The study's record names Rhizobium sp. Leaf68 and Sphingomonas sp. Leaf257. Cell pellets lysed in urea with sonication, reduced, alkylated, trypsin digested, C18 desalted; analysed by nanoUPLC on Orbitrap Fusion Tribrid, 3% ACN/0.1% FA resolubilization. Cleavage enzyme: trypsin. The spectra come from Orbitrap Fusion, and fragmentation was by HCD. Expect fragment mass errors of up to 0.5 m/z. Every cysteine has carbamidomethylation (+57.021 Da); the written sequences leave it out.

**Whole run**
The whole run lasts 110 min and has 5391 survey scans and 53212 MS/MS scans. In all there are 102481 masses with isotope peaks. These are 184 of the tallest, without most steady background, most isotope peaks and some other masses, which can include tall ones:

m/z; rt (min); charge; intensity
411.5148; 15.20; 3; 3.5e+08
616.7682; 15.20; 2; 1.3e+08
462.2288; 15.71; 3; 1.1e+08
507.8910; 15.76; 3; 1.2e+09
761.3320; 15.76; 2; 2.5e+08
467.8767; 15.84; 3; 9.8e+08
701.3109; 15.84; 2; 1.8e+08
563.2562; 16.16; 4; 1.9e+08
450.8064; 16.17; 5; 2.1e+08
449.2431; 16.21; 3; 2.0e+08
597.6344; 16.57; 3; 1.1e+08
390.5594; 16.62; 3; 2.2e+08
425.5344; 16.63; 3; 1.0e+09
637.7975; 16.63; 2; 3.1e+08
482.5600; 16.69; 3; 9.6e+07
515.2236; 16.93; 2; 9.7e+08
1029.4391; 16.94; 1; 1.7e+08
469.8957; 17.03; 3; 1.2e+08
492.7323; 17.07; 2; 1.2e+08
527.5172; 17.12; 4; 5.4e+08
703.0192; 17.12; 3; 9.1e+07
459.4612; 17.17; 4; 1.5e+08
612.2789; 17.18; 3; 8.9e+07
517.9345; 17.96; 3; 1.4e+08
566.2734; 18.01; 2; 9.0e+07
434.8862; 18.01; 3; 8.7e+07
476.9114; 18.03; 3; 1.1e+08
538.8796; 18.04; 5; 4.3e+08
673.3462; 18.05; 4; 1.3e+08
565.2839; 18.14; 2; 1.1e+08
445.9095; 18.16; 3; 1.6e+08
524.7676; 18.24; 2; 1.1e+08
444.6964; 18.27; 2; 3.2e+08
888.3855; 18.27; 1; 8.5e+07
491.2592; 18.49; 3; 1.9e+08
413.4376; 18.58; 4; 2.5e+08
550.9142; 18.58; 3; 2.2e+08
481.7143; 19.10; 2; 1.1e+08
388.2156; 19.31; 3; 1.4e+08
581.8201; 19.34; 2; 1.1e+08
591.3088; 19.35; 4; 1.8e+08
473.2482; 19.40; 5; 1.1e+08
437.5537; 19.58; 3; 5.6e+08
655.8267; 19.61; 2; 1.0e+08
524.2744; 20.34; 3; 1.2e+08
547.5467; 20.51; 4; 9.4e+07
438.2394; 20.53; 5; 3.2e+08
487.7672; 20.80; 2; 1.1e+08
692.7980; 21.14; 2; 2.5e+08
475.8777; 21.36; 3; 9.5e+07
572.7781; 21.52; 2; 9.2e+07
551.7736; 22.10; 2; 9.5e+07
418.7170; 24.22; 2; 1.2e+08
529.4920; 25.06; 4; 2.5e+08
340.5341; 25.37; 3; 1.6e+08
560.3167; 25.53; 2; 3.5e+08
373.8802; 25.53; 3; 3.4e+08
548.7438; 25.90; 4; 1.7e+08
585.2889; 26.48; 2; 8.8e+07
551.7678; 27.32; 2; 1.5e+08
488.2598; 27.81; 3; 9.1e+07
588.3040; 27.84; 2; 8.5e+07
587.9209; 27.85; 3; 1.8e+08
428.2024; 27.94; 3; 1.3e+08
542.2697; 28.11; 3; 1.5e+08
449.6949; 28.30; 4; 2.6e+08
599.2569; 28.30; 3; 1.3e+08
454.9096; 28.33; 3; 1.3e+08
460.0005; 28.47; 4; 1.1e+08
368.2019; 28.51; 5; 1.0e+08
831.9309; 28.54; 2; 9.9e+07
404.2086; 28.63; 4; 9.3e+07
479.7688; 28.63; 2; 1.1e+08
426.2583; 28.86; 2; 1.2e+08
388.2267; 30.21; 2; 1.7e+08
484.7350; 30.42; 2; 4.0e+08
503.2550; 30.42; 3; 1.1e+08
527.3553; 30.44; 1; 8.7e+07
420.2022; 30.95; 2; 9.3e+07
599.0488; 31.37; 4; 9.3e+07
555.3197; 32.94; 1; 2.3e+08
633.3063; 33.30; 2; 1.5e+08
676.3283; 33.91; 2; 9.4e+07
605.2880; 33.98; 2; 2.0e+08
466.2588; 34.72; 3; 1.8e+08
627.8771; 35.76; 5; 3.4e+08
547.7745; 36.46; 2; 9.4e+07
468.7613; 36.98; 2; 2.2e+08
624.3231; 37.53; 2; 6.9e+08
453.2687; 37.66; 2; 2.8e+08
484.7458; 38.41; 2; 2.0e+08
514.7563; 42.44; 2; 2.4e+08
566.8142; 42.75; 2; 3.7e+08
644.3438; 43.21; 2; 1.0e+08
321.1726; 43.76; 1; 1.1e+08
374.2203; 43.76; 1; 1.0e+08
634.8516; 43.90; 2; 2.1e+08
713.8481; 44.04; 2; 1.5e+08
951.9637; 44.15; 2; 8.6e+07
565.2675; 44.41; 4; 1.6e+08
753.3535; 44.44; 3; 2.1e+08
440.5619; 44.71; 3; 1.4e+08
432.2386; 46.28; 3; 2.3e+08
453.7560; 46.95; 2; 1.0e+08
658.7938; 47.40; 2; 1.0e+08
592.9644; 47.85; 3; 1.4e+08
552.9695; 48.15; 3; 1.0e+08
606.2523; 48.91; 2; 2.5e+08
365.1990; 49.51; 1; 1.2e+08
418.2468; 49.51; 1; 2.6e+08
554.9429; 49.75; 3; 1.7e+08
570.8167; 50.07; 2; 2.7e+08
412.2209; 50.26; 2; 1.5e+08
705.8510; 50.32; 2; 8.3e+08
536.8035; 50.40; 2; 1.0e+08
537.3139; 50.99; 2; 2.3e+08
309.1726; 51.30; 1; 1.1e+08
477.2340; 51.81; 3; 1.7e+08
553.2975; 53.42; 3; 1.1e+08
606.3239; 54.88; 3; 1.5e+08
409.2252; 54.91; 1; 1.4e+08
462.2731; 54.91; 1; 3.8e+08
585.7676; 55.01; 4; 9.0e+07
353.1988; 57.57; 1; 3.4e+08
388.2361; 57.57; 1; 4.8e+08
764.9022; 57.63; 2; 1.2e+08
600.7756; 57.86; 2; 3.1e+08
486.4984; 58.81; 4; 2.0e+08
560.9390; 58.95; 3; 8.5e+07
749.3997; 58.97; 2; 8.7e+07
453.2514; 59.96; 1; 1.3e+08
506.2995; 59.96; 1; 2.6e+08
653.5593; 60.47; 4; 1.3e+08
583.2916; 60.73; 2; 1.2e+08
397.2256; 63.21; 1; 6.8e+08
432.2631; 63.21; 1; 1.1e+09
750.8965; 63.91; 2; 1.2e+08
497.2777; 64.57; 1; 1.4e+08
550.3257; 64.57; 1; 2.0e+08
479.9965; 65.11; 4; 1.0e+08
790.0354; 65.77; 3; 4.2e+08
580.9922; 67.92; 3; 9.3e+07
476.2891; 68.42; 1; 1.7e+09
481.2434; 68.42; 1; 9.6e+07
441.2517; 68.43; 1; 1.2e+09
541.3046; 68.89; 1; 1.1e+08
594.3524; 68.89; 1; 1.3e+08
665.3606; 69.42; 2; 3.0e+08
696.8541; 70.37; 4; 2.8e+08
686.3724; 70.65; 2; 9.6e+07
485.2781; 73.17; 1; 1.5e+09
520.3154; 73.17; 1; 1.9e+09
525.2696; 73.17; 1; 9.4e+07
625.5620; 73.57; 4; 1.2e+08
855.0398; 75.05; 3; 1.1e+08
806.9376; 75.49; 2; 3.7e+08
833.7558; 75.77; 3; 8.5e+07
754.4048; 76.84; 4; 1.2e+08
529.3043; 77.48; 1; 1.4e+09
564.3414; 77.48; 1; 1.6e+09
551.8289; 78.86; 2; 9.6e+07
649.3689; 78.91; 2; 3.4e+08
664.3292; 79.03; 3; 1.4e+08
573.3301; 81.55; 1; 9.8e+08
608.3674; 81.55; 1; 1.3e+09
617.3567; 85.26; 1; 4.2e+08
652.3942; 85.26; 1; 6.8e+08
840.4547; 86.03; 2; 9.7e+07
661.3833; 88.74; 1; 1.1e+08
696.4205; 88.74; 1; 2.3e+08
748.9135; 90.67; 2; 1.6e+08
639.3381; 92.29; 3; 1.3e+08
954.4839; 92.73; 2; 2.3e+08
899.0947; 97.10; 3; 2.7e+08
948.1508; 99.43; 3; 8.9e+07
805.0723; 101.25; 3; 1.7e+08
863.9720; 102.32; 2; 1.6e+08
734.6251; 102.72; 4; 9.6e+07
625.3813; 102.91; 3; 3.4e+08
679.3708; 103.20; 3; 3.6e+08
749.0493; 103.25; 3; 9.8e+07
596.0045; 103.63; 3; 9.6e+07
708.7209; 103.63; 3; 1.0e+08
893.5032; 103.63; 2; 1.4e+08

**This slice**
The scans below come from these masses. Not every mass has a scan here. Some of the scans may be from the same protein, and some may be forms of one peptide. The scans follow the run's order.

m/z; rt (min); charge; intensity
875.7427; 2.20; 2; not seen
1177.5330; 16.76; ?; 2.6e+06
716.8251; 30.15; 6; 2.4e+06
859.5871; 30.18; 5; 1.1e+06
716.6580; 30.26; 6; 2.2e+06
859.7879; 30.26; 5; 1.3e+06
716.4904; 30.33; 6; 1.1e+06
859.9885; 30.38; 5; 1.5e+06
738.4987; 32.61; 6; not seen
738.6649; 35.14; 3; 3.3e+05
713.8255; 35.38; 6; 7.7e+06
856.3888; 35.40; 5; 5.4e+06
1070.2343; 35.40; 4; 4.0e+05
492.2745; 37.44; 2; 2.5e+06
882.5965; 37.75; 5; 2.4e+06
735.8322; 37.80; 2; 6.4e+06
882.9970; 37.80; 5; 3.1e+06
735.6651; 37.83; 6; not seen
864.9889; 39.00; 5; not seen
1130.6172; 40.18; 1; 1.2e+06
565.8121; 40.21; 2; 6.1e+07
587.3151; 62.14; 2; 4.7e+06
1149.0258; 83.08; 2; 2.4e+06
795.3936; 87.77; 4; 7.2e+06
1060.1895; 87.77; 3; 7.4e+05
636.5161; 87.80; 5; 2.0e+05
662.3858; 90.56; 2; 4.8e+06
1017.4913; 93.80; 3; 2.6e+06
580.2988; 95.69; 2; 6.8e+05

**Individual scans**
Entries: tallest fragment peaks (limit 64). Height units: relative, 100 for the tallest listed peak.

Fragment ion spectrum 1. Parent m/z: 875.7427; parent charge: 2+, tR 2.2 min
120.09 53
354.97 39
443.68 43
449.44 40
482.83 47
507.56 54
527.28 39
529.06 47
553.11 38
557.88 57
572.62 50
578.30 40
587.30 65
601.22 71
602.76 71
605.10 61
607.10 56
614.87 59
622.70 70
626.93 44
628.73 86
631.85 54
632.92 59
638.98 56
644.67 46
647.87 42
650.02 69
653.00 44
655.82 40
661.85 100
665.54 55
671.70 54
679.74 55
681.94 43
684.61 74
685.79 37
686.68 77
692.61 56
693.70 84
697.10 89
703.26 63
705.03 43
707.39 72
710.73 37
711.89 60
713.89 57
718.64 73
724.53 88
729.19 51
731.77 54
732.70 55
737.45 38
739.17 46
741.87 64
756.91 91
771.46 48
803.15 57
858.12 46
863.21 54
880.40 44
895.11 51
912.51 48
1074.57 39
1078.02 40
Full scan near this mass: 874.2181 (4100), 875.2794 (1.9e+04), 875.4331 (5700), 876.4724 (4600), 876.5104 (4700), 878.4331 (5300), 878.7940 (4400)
Putative peptide: no reliable match

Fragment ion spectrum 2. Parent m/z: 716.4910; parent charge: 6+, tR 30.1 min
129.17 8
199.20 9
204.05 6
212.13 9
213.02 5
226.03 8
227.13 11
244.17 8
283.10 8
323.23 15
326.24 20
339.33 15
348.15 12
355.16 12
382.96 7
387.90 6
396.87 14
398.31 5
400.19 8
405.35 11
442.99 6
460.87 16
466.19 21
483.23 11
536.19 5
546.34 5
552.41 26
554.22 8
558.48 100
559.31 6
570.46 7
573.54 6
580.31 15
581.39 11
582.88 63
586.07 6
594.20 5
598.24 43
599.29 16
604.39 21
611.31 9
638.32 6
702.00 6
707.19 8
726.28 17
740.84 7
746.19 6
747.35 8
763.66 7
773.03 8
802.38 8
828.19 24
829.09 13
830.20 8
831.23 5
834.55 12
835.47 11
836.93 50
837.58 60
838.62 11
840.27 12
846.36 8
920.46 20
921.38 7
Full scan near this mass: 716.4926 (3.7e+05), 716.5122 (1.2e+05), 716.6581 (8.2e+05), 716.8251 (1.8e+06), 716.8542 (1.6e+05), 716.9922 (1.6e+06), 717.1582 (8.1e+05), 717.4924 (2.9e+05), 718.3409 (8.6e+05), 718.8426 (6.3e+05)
Putative peptide: NERPTPPQPEQQQDMPGQTEAM(+15.99)DPRPDHGEHSYVGHGK (low, 50%); alternatively NERPTPPQPEQQQDM(+15.99)PGQTEAMDPRPDHGEHSYVGHGK (low, 40%)
These differ only in where the modification sits.
Interpreted peaks for the leading candidate: 204.05 is y(2); 398.31 is y(4); 747.35 is y(7); 604.39 is y(11)^2; 836.93 is y(15)^2; 840.27 is y(23)^3; 244.17 is b(2); 400.19 is b(3); 598.24 is b(5); 348.15 is b(6)^2; 396.87 is b(7)^2; 920.46 is b(8); 460.87 is b(8)^2; 129.17 is y(1)-H2O; 323.23 is y(3)-H2O; 226.03 is b(2)-H2O; 227.13 is b(2)-NH3; 580.31 is b(5)-H2O; 599.29 is b(5) isotope; 921.38 is b(8) isotope

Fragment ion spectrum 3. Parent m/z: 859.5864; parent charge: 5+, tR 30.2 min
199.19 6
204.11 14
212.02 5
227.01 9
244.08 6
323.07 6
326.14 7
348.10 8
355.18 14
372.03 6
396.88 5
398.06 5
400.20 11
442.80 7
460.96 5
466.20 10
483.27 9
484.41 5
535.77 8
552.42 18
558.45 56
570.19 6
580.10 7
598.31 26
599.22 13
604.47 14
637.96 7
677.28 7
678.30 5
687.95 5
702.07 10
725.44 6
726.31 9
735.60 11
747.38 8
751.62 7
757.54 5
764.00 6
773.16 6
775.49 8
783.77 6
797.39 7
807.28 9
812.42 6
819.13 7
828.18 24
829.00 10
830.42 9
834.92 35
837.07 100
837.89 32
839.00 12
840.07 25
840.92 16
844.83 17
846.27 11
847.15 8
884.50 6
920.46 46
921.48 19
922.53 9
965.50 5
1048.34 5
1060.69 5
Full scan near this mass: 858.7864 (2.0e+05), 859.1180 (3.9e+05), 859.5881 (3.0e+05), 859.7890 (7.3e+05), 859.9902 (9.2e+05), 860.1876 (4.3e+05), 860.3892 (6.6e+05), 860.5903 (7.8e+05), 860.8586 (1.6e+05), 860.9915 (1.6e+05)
Putative peptide: NERPTPPQPEQQQDMPGQTEAM(+15.99)DPRPDHGEHSYVGHGK (low, 55%); alternatively NERPTPPQPEQQQDM(+15.99)PGQTEAMDPRPDHGEHSYVGHGK (low, 40%)
These differ only in where the modification sits.
Interpreted peaks for the leading candidate: 204.11 is y(2); 747.38 is y(7); 884.50 is y(8); 442.80 is y(8)^2; 535.77 is y(10)^2; 604.47 is y(11)^2; 837.07 is y(15)^2; 840.07 is y(23)^3; 244.08 is b(2); 400.20 is b(3); 598.31 is b(5); 348.10 is b(6)^2; 396.88 is b(7)^2; 920.46 is b(8); 460.96 is b(8)^2; 637.96 is b(11)^2; 702.07 is b(12)^2; 227.01 is b(2)-NH3; 677.28 is b(6)-H2O; 775.49 is b(7)-NH3; 599.22 is b(5) isotope; 921.48 is b(8) isotope

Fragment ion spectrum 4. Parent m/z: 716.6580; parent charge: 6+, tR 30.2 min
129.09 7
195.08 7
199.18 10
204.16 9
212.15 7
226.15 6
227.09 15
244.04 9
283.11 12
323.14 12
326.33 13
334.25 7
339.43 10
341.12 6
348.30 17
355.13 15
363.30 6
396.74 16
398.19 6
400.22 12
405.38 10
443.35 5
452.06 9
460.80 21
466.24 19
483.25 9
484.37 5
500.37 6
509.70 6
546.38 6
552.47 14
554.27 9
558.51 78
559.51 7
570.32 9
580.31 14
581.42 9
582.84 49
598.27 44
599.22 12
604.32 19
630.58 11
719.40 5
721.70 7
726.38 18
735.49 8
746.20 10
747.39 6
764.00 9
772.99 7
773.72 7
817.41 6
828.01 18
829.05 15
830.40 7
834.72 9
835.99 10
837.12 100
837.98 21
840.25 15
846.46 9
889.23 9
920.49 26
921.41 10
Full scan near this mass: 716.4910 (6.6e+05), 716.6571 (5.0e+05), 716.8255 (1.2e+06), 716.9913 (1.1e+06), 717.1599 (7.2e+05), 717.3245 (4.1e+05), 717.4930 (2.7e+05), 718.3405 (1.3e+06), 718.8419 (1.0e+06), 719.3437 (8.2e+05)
Putative peptide: NERPTPPQPEQQQDMPGQTEAM(+15.99)DPRPDHGEHSYVGHGK via the M+1 peak (low, 50%); alternatively NERPTPPQPEQQQDM(+15.99)PGQTEAMDPRPDHGEHSYVGHGK via the M+1 peak (very low, 35%)
These differ only in where the modification sits.
Interpreted peaks for the leading candidate: 204.16 is y(2); 341.12 is y(3); 398.19 is y(4); 604.32 is y(11)^2; 837.12 is y(15)^2; 746.20 is y(20)^3; 840.25 is y(23)^3; 244.04 is b(2); 400.22 is b(3); 598.27 is b(5); 348.30 is b(6)^2; 396.74 is b(7)^2; 920.49 is b(8); 460.80 is b(8)^2; 889.23 is b(15)^2; 129.09 is y(1)-H2O; 323.14 is y(3)-H2O; 226.15 is b(2)-H2O; 227.09 is b(2)-NH3; 580.31 is b(5)-H2O; 570.32 is a(5); 599.22 is b(5) isotope; 921.41 is b(8) isotope

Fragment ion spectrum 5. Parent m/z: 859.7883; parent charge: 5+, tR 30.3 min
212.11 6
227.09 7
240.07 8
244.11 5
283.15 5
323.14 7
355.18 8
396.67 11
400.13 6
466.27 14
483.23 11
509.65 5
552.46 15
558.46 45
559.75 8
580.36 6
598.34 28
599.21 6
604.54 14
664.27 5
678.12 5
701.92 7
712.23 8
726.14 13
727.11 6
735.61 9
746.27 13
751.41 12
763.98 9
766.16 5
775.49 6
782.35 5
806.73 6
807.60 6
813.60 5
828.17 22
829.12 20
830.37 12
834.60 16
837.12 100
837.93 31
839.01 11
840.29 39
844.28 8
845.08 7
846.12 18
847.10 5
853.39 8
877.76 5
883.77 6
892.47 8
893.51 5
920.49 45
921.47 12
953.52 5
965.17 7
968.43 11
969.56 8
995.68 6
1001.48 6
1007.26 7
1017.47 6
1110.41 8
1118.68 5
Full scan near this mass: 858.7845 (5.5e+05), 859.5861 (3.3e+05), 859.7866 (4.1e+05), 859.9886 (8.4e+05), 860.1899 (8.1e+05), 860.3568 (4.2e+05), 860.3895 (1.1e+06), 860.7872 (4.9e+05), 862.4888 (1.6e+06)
Putative peptide: NERPTPPQPEQQQDM(+15.99)PGQTEAMDPRPDHGEHSYVGHGK via the M+1 peak (low, 55%); alternatively NERPTPPQPEQQQDMPGQTEAM(+15.99)DPRPDHGEHSYVGHGK via the M+1 peak (very low, 30%)
These differ only in where the modification sits.
Interpreted peaks for the leading candidate: 604.54 is y(11)^2; 837.12 is y(15)^2; 1110.41 is y(20)^2; 244.11 is b(2); 400.13 is b(3); 598.34 is b(5); 396.67 is b(7)^2; 920.49 is b(8); 1017.47 is b(9); 323.14 is y(3)-H2O; 227.09 is b(2)-NH3; 580.36 is b(5)-H2O; 599.21 is b(5) isotope; 921.47 is b(8) isotope

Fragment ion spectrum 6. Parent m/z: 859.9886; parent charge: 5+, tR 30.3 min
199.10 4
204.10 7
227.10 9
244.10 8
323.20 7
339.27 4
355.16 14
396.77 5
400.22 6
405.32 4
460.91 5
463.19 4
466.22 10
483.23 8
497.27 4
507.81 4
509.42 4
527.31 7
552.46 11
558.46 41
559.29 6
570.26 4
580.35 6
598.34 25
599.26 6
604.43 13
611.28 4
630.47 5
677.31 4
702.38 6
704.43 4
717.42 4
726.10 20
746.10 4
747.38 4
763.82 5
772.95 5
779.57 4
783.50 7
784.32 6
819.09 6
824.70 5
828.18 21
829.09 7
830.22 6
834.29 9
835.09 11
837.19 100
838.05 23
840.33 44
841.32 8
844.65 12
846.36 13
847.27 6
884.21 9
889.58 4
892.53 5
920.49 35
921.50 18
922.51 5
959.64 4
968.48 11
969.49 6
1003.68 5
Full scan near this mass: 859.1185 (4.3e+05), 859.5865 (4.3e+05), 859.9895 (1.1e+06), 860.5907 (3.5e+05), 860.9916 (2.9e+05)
Putative peptide: NERPTPPQPEQQQDMPGQTEAM(+15.99)DPRPDHGEHSYVGHGK via the M+2 peak (low, 55%); alternatively NERPTPPQPEQQQDM(+15.99)PGQTEAMDPRPDHGEHSYVGHGK via the M+2 peak (very low, 35%); alternatively another sequence or form (very low, 10%)
These differ only in where the modification sits.
Interpreted peaks for the leading candidate: 204.10 is y(2); 747.38 is y(7); 604.43 is y(11)^2; 837.19 is y(15)^2; 840.33 is y(23)^3; 244.10 is b(2); 400.22 is b(3); 598.34 is b(5); 920.49 is b(8); 323.20 is y(3)-H2O; 227.10 is b(2)-NH3; 580.35 is b(5)-H2O; 677.31 is b(6)-H2O; 599.26 is b(5) isotope; 921.50 is b(8) isotope

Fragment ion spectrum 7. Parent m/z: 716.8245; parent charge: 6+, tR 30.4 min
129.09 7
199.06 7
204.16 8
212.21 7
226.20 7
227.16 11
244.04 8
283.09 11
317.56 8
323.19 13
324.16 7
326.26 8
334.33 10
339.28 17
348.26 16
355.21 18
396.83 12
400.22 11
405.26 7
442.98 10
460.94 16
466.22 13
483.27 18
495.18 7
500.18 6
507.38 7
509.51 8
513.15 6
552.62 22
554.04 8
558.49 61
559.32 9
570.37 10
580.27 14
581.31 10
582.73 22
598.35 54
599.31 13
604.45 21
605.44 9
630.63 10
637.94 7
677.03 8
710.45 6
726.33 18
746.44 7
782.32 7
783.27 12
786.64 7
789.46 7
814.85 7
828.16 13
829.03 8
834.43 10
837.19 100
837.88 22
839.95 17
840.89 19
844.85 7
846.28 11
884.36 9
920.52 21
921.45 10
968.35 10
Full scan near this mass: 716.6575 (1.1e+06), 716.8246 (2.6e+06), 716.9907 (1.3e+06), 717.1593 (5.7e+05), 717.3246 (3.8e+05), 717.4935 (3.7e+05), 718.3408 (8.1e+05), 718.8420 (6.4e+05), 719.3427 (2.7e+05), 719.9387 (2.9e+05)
Putative peptide: NERPTPPQPEQQQDMPGQTEAM(+15.99)DPRPDHGEHSYVGHGK via the M+2 peak (low, 55%); alternatively NERPTPPQPEQQQDM(+15.99)PGQTEAMDPRPDHGEHSYVGHGK via the M+2 peak (very low, 35%); alternatively another sequence or form (very low, 10%)
These differ only in where the modification sits.
Interpreted peaks for the leading candidate: 204.16 is y(2); 884.36 is y(8); 442.98 is y(8)^2; 507.38 is y(9)^2; 604.45 is y(11)^2; 710.45 is y(13)^2; 837.19 is y(15)^2; 244.04 is b(2); 400.22 is b(3); 598.35 is b(5); 348.26 is b(6)^2; 396.83 is b(7)^2; 920.52 is b(8); 460.94 is b(8)^2; 509.51 is b(9)^2; 637.94 is b(11)^2; 129.09 is y(1)-H2O; 323.19 is y(3)-H2O; 226.20 is b(2)-H2O; 227.16 is b(2)-NH3; 580.27 is b(5)-H2O; 599.31 is b(5) isotope; 921.45 is b(8) isotope

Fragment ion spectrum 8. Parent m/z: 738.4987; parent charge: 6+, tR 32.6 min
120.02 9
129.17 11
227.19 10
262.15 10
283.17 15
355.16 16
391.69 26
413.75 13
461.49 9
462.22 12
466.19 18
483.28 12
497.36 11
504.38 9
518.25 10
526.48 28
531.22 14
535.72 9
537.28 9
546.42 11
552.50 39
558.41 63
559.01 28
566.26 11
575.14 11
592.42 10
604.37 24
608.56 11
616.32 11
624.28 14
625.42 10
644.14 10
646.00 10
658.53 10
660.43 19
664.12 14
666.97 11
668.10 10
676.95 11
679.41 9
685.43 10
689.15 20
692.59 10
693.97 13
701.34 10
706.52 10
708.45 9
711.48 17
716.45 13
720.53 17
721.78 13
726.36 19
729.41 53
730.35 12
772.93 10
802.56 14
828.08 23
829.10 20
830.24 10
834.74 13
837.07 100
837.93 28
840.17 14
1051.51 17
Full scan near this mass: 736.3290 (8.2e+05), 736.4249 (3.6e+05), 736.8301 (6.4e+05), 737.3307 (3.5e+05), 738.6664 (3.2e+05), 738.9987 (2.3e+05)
Putative peptide: MNERPTPPQPEQQQDMPGQTEAM(+15.99)DPRPDHGEHSYVGHGK via the M+1 peak (low, 50%); alternatively MNERPTPPQPEQQQDM(+15.99)PGQTEAMDPRPDHGEHSYVGHGK via the M+1 peak (very low, 35%)
These differ only in where the modification sits.
Interpreted peaks for the leading candidate: 497.36 is y(5); 660.43 is y(6); 837.07 is y(15)^2; 531.22 is b(4); 729.41 is b(6); 413.75 is b(7)^2; 462.22 is b(8)^2; 1051.51 is b(9); 526.48 is b(9)^2; 129.17 is y(1)-H2O; 730.35 is b(6) isotope

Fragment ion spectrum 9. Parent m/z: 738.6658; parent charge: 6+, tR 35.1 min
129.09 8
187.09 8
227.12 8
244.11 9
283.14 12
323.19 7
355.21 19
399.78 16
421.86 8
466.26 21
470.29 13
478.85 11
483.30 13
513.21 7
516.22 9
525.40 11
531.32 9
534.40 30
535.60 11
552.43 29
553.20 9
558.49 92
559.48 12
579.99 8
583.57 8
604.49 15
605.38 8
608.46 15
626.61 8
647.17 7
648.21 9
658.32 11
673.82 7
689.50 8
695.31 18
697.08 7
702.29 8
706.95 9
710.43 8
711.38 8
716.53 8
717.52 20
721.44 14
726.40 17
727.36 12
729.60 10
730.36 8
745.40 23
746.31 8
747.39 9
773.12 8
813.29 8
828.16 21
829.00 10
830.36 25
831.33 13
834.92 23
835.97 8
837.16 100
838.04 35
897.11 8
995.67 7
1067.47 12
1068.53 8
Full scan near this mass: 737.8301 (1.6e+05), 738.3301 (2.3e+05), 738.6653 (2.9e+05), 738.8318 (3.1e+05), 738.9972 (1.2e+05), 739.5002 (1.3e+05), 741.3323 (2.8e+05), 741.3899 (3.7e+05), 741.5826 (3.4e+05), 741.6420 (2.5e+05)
Putative peptide: M(+15.99)NERPTPPQPEQQQDMPGQTEAMDPRPDHGEHSYVGHGK via the M+2 peak (high, 85%); alternatively another sequence or form (very low, 15%)
Interpreted peaks: 747.39 is y(7); 604.49 is y(11)^2; 710.43 is y(13)^2; 837.16 is y(15)^2; 834.92 is y(23)^3; 745.40 is b(6); 421.86 is b(7)^2; 470.29 is b(8)^2; 1067.47 is b(9); 534.40 is b(9)^2; 647.17 is b(11)^2; 897.11 is b(15)^2; 129.09 is y(1)-H2O; 244.11 is b(2)-H2O; 746.31 is b(6) isotope; 1068.53 is b(9) isotope

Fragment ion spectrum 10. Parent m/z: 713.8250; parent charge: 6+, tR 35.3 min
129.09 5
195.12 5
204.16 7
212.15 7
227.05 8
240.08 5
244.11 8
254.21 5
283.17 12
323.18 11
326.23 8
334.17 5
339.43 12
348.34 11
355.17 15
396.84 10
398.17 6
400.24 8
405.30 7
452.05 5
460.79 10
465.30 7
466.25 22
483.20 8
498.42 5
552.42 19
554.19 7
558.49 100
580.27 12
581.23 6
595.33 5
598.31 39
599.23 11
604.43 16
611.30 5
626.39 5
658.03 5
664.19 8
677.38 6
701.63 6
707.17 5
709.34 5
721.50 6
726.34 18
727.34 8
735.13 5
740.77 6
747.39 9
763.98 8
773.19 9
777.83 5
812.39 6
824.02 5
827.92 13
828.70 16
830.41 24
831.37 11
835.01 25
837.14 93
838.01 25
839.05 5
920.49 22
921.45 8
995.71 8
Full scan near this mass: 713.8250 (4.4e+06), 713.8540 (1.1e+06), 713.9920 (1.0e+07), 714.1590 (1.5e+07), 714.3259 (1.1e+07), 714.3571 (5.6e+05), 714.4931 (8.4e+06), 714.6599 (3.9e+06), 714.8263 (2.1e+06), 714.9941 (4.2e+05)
Putative peptide: NERPTPPQPEQQQDMPGQTEAMDPRPDHGEHSYVGHGK (high, 90%)
Interpreted peaks: 204.16 is y(2); 398.17 is y(4); 747.39 is y(7); 604.43 is y(11)^2; 837.14 is y(15)^2; 835.01 is y(23)^3; 244.11 is b(2); 400.24 is b(3); 598.31 is b(5); 348.34 is b(6)^2; 396.84 is b(7)^2; 920.49 is b(8); 460.79 is b(8)^2; 129.09 is y(1)-H2O; 323.18 is y(3)-H2O; 227.05 is b(2)-NH3; 580.27 is b(5)-H2O; 677.38 is b(6)-H2O; 599.23 is b(5) isotope; 921.45 is b(8) isotope

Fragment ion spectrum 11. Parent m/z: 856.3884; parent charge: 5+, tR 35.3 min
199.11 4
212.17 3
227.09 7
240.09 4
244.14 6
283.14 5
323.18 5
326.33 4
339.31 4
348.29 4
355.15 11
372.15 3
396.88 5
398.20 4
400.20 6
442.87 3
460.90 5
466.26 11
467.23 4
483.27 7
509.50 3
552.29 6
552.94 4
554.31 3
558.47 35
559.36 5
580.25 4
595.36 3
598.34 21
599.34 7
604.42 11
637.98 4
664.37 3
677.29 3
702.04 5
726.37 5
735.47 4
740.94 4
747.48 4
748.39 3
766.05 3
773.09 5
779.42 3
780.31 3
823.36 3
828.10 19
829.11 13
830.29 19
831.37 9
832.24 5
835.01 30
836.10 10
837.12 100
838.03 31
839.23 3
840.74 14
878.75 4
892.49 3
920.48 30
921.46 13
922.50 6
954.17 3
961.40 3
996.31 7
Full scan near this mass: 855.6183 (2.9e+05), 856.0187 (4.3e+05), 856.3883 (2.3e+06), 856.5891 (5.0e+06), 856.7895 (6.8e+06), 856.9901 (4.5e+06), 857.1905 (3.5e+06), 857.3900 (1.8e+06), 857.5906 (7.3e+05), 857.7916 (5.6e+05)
The same neutral mass as scan 10, in a different charge state and at about the same time. Shared peaks include scan 10's b(3), b(5), b(8), y(4), y(7), y(11)^2, y(15)^2 and y(23)^3.
Putative peptide: NERPTPPQPEQQQDMPGQTEAMDPRPDHGEHSYVGHGK (very high, 99%)
Interpreted peaks: 398.20 is y(4); 747.48 is y(7); 604.42 is y(11)^2; 837.12 is y(15)^2; 835.01 is y(23)^3; 244.14 is b(2); 400.20 is b(3); 598.34 is b(5); 920.48 is b(8); 227.09 is b(2)-NH3; 599.34 is b(5) isotope; 921.46 is b(8) isotope

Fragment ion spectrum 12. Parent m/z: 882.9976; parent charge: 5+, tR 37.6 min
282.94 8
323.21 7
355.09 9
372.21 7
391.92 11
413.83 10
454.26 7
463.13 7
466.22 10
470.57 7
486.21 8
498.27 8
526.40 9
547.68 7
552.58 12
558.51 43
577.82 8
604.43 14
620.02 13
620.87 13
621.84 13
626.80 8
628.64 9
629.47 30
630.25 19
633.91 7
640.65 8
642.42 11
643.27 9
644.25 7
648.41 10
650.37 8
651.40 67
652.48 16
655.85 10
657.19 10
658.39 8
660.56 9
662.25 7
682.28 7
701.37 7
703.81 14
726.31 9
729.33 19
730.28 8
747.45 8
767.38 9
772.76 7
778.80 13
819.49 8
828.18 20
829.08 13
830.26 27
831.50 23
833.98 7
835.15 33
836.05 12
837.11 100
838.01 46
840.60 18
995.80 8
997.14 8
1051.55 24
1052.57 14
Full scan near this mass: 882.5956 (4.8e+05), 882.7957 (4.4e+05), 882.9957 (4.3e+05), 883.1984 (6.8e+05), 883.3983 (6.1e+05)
Putative peptide: MNERPTPPQPEQQQDMPGQTEAMDPRPDHGEHSYVGHGK via the M+2 peak (high, 85%); alternatively another sequence or form (very low, 15%)
Interpreted peaks: 747.45 is y(7); 604.43 is y(11)^2; 837.11 is y(15)^2; 835.15 is y(23)^3; 729.33 is b(6); 413.83 is b(7)^2; 1051.55 is b(9); 526.40 is b(9)^2; 767.38 is b(13)^2; 323.21 is y(3)-H2O; 642.42 is y(6)-H2O; 1052.57 is b(9) isotope

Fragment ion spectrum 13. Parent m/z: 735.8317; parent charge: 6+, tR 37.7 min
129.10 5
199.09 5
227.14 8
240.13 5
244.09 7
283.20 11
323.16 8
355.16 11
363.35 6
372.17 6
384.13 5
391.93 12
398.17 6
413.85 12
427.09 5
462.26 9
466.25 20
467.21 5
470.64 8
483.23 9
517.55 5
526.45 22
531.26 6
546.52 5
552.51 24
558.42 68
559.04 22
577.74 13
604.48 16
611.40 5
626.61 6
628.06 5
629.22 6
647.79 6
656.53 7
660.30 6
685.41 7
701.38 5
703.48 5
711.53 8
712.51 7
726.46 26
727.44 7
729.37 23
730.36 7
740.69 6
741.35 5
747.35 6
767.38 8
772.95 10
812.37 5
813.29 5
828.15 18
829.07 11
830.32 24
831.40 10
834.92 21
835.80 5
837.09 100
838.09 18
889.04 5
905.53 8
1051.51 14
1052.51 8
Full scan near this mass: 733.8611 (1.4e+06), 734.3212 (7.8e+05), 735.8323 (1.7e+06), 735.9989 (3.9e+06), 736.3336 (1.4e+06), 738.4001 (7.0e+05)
Putative peptide: MNERPTPPQPEQQQDMPGQTEAMDPRPDHGEHSYVGHGK via the M+1 peak (high, 85%); alternatively another sequence or form (very low, 15%)
Interpreted peaks: 398.17 is y(4); 660.30 is y(6); 747.35 is y(7); 604.48 is y(11)^2; 837.09 is y(15)^2; 834.92 is y(23)^3; 531.26 is b(4); 729.37 is b(6); 413.85 is b(7)^2; 462.26 is b(8)^2; 1051.51 is b(9); 526.45 is b(9)^2; 703.48 is b(12)^2; 767.38 is b(13)^2; 889.04 is b(15)^2; 129.10 is y(1)-H2O; 323.16 is y(3)-H2O; 905.53 is b(8)-H2O

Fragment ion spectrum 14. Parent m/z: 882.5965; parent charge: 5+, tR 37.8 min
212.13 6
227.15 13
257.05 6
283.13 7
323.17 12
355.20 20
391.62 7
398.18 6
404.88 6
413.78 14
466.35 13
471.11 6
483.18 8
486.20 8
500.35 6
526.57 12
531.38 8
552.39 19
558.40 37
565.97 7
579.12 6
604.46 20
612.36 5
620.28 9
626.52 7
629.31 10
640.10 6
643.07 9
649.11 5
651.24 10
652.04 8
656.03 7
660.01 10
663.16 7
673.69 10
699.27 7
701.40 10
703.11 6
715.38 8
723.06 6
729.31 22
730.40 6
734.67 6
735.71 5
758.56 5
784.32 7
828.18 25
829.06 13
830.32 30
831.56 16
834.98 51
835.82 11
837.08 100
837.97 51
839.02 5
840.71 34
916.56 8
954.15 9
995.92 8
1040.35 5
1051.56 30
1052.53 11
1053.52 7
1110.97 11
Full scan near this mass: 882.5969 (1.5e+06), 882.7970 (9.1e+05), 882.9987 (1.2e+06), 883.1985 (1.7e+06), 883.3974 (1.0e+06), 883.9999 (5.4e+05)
Compared with scan 10, this peptide measures about 131.04 Da heavier. Recurring here: scan 10's y(4), y(11)^2, y(15)^2 and y(23)^3. Shifted by that mass, divided by the ion's charge: that scan's b(3) to 531.38 (b(4) here), b(5) to 729.31 (b(6) here), b(6)^2 to 413.78 (b(7)^2 here), b(8) to 1051.56 (b(9) here), b(8)^2 to 526.57 (b(9)^2 here).
Putative peptide: MNERPTPPQPEQQQDMPGQTEAMDPRPDHGEHSYVGHGK (high, 90%)
Interpreted peaks: 398.18 is y(4); 604.46 is y(11)^2; 837.08 is y(15)^2; 1110.97 is y(20)^2; 834.98 is y(23)^3; 531.38 is b(4); 729.31 is b(6); 413.78 is b(7)^2; 1051.56 is b(9); 526.57 is b(9)^2; 323.17 is y(3)-H2O; 1052.53 is b(9) isotope

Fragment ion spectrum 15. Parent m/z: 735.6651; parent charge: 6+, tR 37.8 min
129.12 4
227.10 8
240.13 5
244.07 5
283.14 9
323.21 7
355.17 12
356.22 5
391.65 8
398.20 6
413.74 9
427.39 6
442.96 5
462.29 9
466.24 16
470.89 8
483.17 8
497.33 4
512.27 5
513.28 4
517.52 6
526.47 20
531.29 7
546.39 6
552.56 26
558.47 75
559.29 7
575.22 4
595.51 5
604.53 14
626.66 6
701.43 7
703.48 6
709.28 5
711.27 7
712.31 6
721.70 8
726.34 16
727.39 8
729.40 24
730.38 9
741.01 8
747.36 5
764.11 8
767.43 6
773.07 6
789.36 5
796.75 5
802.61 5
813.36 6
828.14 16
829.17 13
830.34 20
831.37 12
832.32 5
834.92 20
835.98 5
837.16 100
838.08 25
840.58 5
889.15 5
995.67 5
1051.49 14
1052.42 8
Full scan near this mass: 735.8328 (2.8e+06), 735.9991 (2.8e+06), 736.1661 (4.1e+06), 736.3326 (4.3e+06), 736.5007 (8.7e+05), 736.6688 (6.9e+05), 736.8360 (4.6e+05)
Same neutral mass as scan 14, in a different charge state and at about the same time. The peaks in common include scan 14's b(4), b(7)^2, b(9), b(9)^2, y(4), y(11)^2, y(15)^2 and y(23)^3.
Putative peptide: MNERPTPPQPEQQQDMPGQTEAMDPRPDHGEHSYVGHGK (very high, 99%)
Interpreted peaks: 398.20 is y(4); 497.33 is y(5); 747.36 is y(7); 604.53 is y(11)^2; 837.16 is y(15)^2; 741.01 is y(20)^3; 834.92 is y(23)^3; 531.29 is b(4); 413.74 is b(7)^2; 462.29 is b(8)^2; 1051.49 is b(9); 526.47 is b(9)^2; 703.48 is b(12)^2; 767.43 is b(13)^2; 129.12 is y(1)-H2O; 323.21 is y(3)-H2O; 711.27 is b(6)-H2O; 729.40 is b(6) or y(7)-H2O

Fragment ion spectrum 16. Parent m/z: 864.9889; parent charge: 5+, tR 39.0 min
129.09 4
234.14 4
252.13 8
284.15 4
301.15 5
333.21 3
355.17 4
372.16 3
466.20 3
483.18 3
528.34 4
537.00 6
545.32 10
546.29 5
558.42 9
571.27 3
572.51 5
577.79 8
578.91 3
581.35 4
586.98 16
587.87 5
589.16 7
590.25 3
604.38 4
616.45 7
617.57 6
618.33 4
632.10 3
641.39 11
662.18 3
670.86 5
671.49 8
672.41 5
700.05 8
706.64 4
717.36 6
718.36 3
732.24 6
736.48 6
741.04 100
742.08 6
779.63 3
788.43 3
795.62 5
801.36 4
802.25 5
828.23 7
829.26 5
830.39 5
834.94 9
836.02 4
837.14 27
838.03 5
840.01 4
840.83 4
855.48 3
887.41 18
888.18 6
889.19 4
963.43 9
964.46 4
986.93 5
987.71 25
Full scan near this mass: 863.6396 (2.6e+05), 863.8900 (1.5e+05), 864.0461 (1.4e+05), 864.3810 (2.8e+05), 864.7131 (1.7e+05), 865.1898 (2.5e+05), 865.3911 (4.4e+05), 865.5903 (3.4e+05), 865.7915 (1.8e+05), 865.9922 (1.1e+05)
Putative peptide: unknown

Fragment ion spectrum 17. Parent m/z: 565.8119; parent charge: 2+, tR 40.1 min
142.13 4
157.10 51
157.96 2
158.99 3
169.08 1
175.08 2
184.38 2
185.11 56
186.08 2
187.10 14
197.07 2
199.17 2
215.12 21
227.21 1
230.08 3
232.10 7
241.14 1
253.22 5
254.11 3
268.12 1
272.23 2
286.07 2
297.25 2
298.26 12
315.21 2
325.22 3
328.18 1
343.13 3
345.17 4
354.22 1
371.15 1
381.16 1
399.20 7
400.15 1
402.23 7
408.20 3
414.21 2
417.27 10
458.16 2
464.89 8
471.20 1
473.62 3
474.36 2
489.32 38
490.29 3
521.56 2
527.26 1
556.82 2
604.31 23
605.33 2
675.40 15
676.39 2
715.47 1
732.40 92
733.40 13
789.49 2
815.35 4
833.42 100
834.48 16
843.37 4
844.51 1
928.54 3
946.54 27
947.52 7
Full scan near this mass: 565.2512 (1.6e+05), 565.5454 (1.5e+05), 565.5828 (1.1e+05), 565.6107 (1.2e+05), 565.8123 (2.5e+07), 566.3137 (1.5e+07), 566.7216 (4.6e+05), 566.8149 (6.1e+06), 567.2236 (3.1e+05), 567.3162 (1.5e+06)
Putative peptide: AIITGADSGIGR (very high, 99%)
Interpreted peaks: 232.10 is y(2); 345.17 is y(3); 402.23 is y(4); 489.32 is y(5); 604.31 is y(6); 675.40 is y(7); 732.40 is y(8); 833.42 is y(9); 417.27 is y(9)^2; 946.54 is y(10); 185.11 is b(2); 298.26 is b(3); 399.20 is b(4); 215.12 is y(2)-NH3; 815.35 is y(9)-H2O; 408.20 is y(9)-H2O^2; 464.89 is y(10)-H2O^2; 157.10 is a(2); 556.82 is precursor-H2O^2; 400.15 is b(4) isotope; 490.29 is y(5) isotope; 605.33 is y(6) isotope; 676.39 is y(7) isotope; 733.40 is y(8) isotope; 834.48 is y(9) isotope; 947.52 is y(10) isotope

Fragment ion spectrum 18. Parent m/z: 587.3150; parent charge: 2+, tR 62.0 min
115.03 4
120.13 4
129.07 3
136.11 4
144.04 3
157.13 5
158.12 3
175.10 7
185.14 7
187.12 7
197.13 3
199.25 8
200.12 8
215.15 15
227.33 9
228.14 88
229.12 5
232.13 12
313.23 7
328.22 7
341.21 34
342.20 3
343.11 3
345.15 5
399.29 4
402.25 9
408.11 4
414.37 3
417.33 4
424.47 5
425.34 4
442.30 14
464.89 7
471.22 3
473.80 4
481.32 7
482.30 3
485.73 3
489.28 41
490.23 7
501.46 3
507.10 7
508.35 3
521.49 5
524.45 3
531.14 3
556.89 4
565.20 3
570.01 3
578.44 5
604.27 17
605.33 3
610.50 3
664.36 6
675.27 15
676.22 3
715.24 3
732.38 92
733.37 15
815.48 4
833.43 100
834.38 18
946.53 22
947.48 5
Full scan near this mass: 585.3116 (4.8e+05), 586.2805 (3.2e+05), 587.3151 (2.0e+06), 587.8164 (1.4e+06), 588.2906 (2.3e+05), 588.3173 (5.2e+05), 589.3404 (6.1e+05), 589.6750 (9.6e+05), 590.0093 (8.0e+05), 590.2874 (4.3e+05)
Relative to scan 17, the neutral mass is about 43.01 Da heavier. Recurring here: scan 17's y(3), y(4), y(5), y(6), y(7), y(8), y(9) and y(10). Shifted by that mass: scan 17's b(2) to 228.14, b(3) to 341.21, b(4) to 442.30.
Putative peptide: (+43.01)-AIITGADSGIGR (high, 85%); alternatively another sequence or form (very low, 15%)
Interpreted peaks: 175.10 is y(1); 232.13 is y(2); 345.15 is y(3); 402.25 is y(4); 489.28 is y(5); 604.27 is y(6); 675.27 is y(7); 732.38 is y(8); 833.43 is y(9); 946.53 is y(10); 473.80 is y(10)^2; 115.03 is b(1); 228.14 is b(2); 341.21 is b(3); 442.30 is b(4); 157.13 is y(1)-H2O; 215.15 is y(2)-NH3; 328.22 is y(3)-NH3; 815.48 is y(9)-H2O; 481.32 is b(5)-H2O; 200.12 is a(2); 313.23 is a(3); 490.23 is y(5) isotope; 605.33 is y(6) isotope; 676.22 is y(7) isotope; 733.37 is y(8) isotope; 834.38 is y(9) isotope; 947.48 is y(10) isotope

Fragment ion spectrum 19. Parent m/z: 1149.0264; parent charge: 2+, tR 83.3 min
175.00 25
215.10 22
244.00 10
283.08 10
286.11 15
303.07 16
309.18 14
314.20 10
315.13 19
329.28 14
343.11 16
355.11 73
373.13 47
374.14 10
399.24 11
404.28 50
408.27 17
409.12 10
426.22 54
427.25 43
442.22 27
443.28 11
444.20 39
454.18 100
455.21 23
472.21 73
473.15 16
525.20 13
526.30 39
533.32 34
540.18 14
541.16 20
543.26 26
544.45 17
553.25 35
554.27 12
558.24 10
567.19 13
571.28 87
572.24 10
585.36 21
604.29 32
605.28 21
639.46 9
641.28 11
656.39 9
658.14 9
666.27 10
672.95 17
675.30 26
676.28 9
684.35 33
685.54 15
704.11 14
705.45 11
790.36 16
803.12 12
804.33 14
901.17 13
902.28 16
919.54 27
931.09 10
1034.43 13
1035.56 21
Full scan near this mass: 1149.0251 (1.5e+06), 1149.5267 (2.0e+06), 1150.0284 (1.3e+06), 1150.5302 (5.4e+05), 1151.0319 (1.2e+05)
Putative peptide: EGADVVISYLSEDEDAAETQR (very high, 99%)
Interpreted peaks: 175.00 is y(1); 303.07 is y(2); 404.28 is y(3); 533.32 is y(4); 604.29 is y(5); 675.30 is y(6); 790.36 is y(7); 919.54 is y(8); 1034.43 is y(9); 373.13 is b(4); 472.21 is b(5); 571.28 is b(6); 684.35 is b(7); 286.11 is y(2)-NH3; 355.11 is b(4)-H2O; 454.18 is b(5)-H2O; 553.25 is b(6)-H2O; 666.27 is b(7)-H2O; 444.20 is a(5); 543.26 is a(6); 656.39 is a(7); 374.14 is b(4) isotope; 455.21 is b(5)-H2O isotope; 473.15 is b(5) isotope; 554.27 is b(6)-H2O isotope; 572.24 is b(6) isotope; 676.28 is y(6) isotope; 685.54 is b(7) isotope

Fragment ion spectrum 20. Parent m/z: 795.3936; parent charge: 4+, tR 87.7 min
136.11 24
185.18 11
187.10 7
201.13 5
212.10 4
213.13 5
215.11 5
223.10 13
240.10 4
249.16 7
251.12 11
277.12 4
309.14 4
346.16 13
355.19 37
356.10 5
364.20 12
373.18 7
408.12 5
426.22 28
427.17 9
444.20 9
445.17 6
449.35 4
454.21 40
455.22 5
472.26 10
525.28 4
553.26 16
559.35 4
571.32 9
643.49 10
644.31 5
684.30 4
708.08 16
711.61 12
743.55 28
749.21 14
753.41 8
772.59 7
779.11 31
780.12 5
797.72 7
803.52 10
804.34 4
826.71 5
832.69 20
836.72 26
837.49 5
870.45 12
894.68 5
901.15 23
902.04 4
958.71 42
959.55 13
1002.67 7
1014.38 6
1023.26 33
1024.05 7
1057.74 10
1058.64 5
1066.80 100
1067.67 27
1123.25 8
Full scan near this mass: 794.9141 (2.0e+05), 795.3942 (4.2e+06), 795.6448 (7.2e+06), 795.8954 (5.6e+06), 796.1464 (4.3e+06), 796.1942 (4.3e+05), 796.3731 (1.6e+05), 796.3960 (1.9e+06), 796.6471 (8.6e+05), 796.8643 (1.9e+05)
Compared with scan 19, this peptide measures about 881.51 Da heavier. Recurring here: scan 19's b(4), b(5), b(6) and b(7).
Putative peptide: EGADVVISYLSEDEDAAETQRLVEQAGRK (very high, 99%)
Interpreted peaks: 559.35 is y(5); 643.49 is y(11)^2; 708.08 is y(12)^2; 779.11 is y(14)^2; 836.72 is y(15)^2; 901.15 is y(16)^2; 958.71 is y(17)^2; 1023.26 is y(18)^2; 1066.80 is y(19)^2; 711.61 is y(19)^3; 1123.25 is y(20)^2; 749.21 is y(20)^3; 832.69 is y(22)^3; 870.45 is y(23)^3; 187.10 is b(2); 373.18 is b(4); 472.26 is b(5); 571.32 is b(6); 684.30 is b(7); 1057.74 is y(19)-H2O^2; 240.10 is b(3)-H2O; 355.19 is b(4)-H2O; 454.21 is b(5)-H2O; 553.26 is b(6)-H2O; 753.41 is b(8)-H2O; 444.20 is a(5); 136.11 is Y immonium; 356.10 is b(4)-H2O isotope; 455.22 is b(5)-H2O isotope

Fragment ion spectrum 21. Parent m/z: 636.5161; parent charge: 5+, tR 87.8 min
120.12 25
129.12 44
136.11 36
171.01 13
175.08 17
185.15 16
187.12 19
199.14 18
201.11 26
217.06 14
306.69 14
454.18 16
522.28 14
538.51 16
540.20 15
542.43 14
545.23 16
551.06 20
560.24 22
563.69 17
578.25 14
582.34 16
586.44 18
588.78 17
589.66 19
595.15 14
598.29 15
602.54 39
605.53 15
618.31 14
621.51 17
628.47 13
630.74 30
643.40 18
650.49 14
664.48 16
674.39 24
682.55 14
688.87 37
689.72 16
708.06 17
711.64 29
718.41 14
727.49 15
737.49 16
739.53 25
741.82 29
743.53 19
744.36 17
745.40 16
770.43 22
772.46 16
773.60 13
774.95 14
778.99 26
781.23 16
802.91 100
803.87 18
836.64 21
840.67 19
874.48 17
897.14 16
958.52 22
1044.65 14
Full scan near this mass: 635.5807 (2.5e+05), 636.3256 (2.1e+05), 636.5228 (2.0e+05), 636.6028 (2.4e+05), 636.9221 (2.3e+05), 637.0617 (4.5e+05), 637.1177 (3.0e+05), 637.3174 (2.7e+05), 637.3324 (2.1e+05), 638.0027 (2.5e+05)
Same neutral mass as scan 20, in a different charge state and at about the same time. Shared peaks include scan 20's b(2), y(12)^2, y(14)^2, y(15)^2, y(17)^2 and y(19)^3.
Putative peptide: EGADVVISYLSEDEDAAETQRLVEQAGRK (high, 90%)
Interpreted peaks: 708.06 is y(12)^2; 778.99 is y(14)^2; 836.64 is y(15)^2; 958.52 is y(17)^2; 682.55 is y(18)^3; 711.64 is y(19)^3; 187.12 is b(2); 129.12 is y(1)-H2O; 454.18 is b(5)-H2O; 802.91 is b(15)-H2O^2; 136.11 is Y immonium

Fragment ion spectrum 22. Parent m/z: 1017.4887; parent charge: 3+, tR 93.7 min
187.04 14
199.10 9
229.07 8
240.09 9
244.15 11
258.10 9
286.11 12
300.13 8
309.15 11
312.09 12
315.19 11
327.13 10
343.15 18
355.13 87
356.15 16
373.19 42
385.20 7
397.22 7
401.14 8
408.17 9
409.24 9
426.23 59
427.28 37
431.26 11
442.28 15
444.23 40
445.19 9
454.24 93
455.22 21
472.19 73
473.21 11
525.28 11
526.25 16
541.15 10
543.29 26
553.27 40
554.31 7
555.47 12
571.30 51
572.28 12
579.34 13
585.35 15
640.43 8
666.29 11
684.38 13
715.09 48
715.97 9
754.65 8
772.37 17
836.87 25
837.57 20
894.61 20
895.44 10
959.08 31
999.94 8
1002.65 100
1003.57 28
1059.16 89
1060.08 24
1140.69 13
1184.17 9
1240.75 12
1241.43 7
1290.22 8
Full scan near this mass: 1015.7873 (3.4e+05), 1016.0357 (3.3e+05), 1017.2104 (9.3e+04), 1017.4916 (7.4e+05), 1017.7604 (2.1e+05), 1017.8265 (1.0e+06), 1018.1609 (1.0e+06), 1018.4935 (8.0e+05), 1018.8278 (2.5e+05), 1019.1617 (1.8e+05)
Against scan 21, this peptide measures about 128.10 Da lighter. Shared peaks include that scan's b(2). Shifted by that mass, divided by the ion's charge: scan 21's y(14)^2 to 715.09 (y(13)^2 here), y(17)^2 to 894.61 (y(16)^2 here).
Putative peptide: EGADVVISYLSEDEDAAETQRLVEQAGR (very high, 99%)
Interpreted peaks: 431.26 is y(4); 579.34 is y(10)^2; 715.09 is y(13)^2; 836.87 is y(15)^2; 894.61 is y(16)^2; 959.08 is y(17)^2; 1002.65 is y(18)^2; 1059.16 is y(19)^2; 1184.17 is y(21)^2; 1240.75 is y(22)^2; 1290.22 is y(23)^2; 187.04 is b(2); 258.10 is b(3); 373.19 is b(4); 472.19 is b(5); 571.30 is b(6); 684.38 is b(7); 240.09 is b(3)-H2O; 355.13 is b(4)-H2O; 454.24 is b(5)-H2O; 553.27 is b(6)-H2O; 666.29 is b(7)-H2O; 286.11 is y(3)-NH3 or b(6)^2; 543.29 is y(5)-NH3 or a(6); 772.37 is y(7) or y(14)^2; 1140.69 is y(20)^2 or y(10)-NH3; 356.15 is b(4)-H2O isotope; 455.22 is b(5)-H2O isotope; 473.21 is b(5) isotope; 554.31 is b(6)-H2O isotope; 572.28 is b(6) isotope

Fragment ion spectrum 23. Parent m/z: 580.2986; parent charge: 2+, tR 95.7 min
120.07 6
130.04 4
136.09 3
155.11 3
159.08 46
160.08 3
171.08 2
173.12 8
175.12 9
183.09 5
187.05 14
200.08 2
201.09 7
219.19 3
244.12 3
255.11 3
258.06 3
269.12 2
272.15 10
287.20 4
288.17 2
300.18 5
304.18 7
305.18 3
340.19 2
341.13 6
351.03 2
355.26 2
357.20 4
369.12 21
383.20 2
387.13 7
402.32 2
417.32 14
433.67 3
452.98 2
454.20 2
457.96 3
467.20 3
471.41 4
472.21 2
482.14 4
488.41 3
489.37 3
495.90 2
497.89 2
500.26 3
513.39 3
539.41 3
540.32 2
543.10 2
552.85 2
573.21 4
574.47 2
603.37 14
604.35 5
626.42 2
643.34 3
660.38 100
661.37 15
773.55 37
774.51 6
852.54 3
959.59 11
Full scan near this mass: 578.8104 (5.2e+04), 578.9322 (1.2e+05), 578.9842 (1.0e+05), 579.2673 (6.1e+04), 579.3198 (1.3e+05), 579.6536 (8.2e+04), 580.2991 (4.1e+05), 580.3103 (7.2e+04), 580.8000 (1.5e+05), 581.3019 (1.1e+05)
Putative peptide: EAWLGWLER (very high, 99%)
Interpreted peaks: 175.12 is y(1); 304.18 is y(2); 417.32 is y(3); 603.37 is y(4); 660.38 is y(5); 773.55 is y(6); 959.59 is y(7); 201.09 is b(2); 387.13 is b(3); 500.26 is b(4); 287.20 is y(2)-NH3; 643.34 is y(5)-NH3; 183.09 is b(2)-H2O; 369.12 is b(3)-H2O; 173.12 is a(2); 159.08 is W immonium; 604.35 is y(4) isotope; 661.37 is y(5) isotope; 774.51 is y(6) isotope

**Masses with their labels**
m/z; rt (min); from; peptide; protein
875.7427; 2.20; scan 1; unknown; -
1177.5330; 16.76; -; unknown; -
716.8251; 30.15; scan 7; NERPTPPQPEQQQDMPGQTEAM(+15.99)DPRPDHGEHSYVGHGK via the M+2 peak (site uncertain); SDR family oxidoreductase (A0ABU5LRJ6)
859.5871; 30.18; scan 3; NERPTPPQPEQQQDMPGQTEAM(+15.99)DPRPDHGEHSYVGHGK (site uncertain); SDR family oxidoreductase (A0ABU5LRJ6)
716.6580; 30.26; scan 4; NERPTPPQPEQQQDMPGQTEAM(+15.99)DPRPDHGEHSYVGHGK via the M+1 peak (site uncertain); SDR family oxidoreductase (A0ABU5LRJ6)
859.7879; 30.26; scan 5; NERPTPPQPEQQQDM(+15.99)PGQTEAMDPRPDHGEHSYVGHGK via the M+1 peak (site uncertain); SDR family oxidoreductase (A0ABU5LRJ6)
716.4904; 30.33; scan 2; NERPTPPQPEQQQDMPGQTEAM(+15.99)DPRPDHGEHSYVGHGK (site uncertain); SDR family oxidoreductase (A0ABU5LRJ6)
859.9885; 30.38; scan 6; NERPTPPQPEQQQDMPGQTEAM(+15.99)DPRPDHGEHSYVGHGK via the M+2 peak (site uncertain); SDR family oxidoreductase (A0ABU5LRJ6)
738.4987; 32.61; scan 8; MNERPTPPQPEQQQDMPGQTEAM(+15.99)DPRPDHGEHSYVGHGK via the M+1 peak (site uncertain); SDR family oxidoreductase (A0ABU5LRJ6)
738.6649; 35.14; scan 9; M(+15.99)NERPTPPQPEQQQDMPGQTEAMDPRPDHGEHSYVGHGK via the M+2 peak; SDR family oxidoreductase (A0ABU5LRJ6)
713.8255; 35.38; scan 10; NERPTPPQPEQQQDMPGQTEAMDPRPDHGEHSYVGHGK; SDR family oxidoreductase (A0ABU5LRJ6)
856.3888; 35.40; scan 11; NERPTPPQPEQQQDMPGQTEAMDPRPDHGEHSYVGHGK; SDR family oxidoreductase (A0ABU5LRJ6)
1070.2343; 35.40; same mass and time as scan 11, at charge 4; NERPTPPQPEQQQDMPGQTEAMDPRPDHGEHSYVGHGK; SDR family oxidoreductase (A0ABU5LRJ6)
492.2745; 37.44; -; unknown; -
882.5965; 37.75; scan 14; MNERPTPPQPEQQQDMPGQTEAMDPRPDHGEHSYVGHGK; SDR family oxidoreductase (A0ABU5LRJ6)
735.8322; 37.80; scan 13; MNERPTPPQPEQQQDMPGQTEAMDPRPDHGEHSYVGHGK via the M+1 peak; SDR family oxidoreductase (A0ABU5LRJ6)
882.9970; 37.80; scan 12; MNERPTPPQPEQQQDMPGQTEAMDPRPDHGEHSYVGHGK via the M+2 peak; SDR family oxidoreductase (A0ABU5LRJ6)
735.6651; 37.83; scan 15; MNERPTPPQPEQQQDMPGQTEAMDPRPDHGEHSYVGHGK; SDR family oxidoreductase (A0ABU5LRJ6)
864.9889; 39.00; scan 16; unknown; -
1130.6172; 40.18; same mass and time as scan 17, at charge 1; AIITGADSGIGR; SDR family oxidoreductase (A0ABU5LRJ6)
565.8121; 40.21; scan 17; AIITGADSGIGR; SDR family oxidoreductase (A0ABU5LRJ6)
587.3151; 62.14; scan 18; (+43.01)-AIITGADSGIGR; SDR family oxidoreductase (A0ABU5LRJ6)
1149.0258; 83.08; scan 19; EGADVVISYLSEDEDAAETQR; SDR family oxidoreductase (A0ABU5LRJ6)
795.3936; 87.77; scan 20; EGADVVISYLSEDEDAAETQRLVEQAGRK; SDR family oxidoreductase (A0ABU5LRJ6)
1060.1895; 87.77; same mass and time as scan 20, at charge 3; EGADVVISYLSEDEDAAETQRLVEQAGRK; SDR family oxidoreductase (A0ABU5LRJ6)
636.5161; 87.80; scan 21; EGADVVISYLSEDEDAAETQRLVEQAGRK; SDR family oxidoreductase (A0ABU5LRJ6)
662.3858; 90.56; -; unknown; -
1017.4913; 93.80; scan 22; EGADVVISYLSEDEDAAETQRLVEQAGR; SDR family oxidoreductase (A0ABU5LRJ6)
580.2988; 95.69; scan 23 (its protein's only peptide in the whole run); EAWLGWLER; Alpha/beta hydrolase (A0ABU5LKI9) (rests on one peptide)

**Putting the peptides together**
- Scans 2, 3, 4, 5, 6, 7, 8, 9, 10, 11, 12, 13, 14, 15, 17, 18, 19, 20, 21 and 22: 6 peptides of SDR family oxidoreductase (N4G62_11015, A0ABU5LRJ6, Sphingomonas sanguinis). These scans cover residues 1-39, 45-56 and 65-93 of its 285 residues.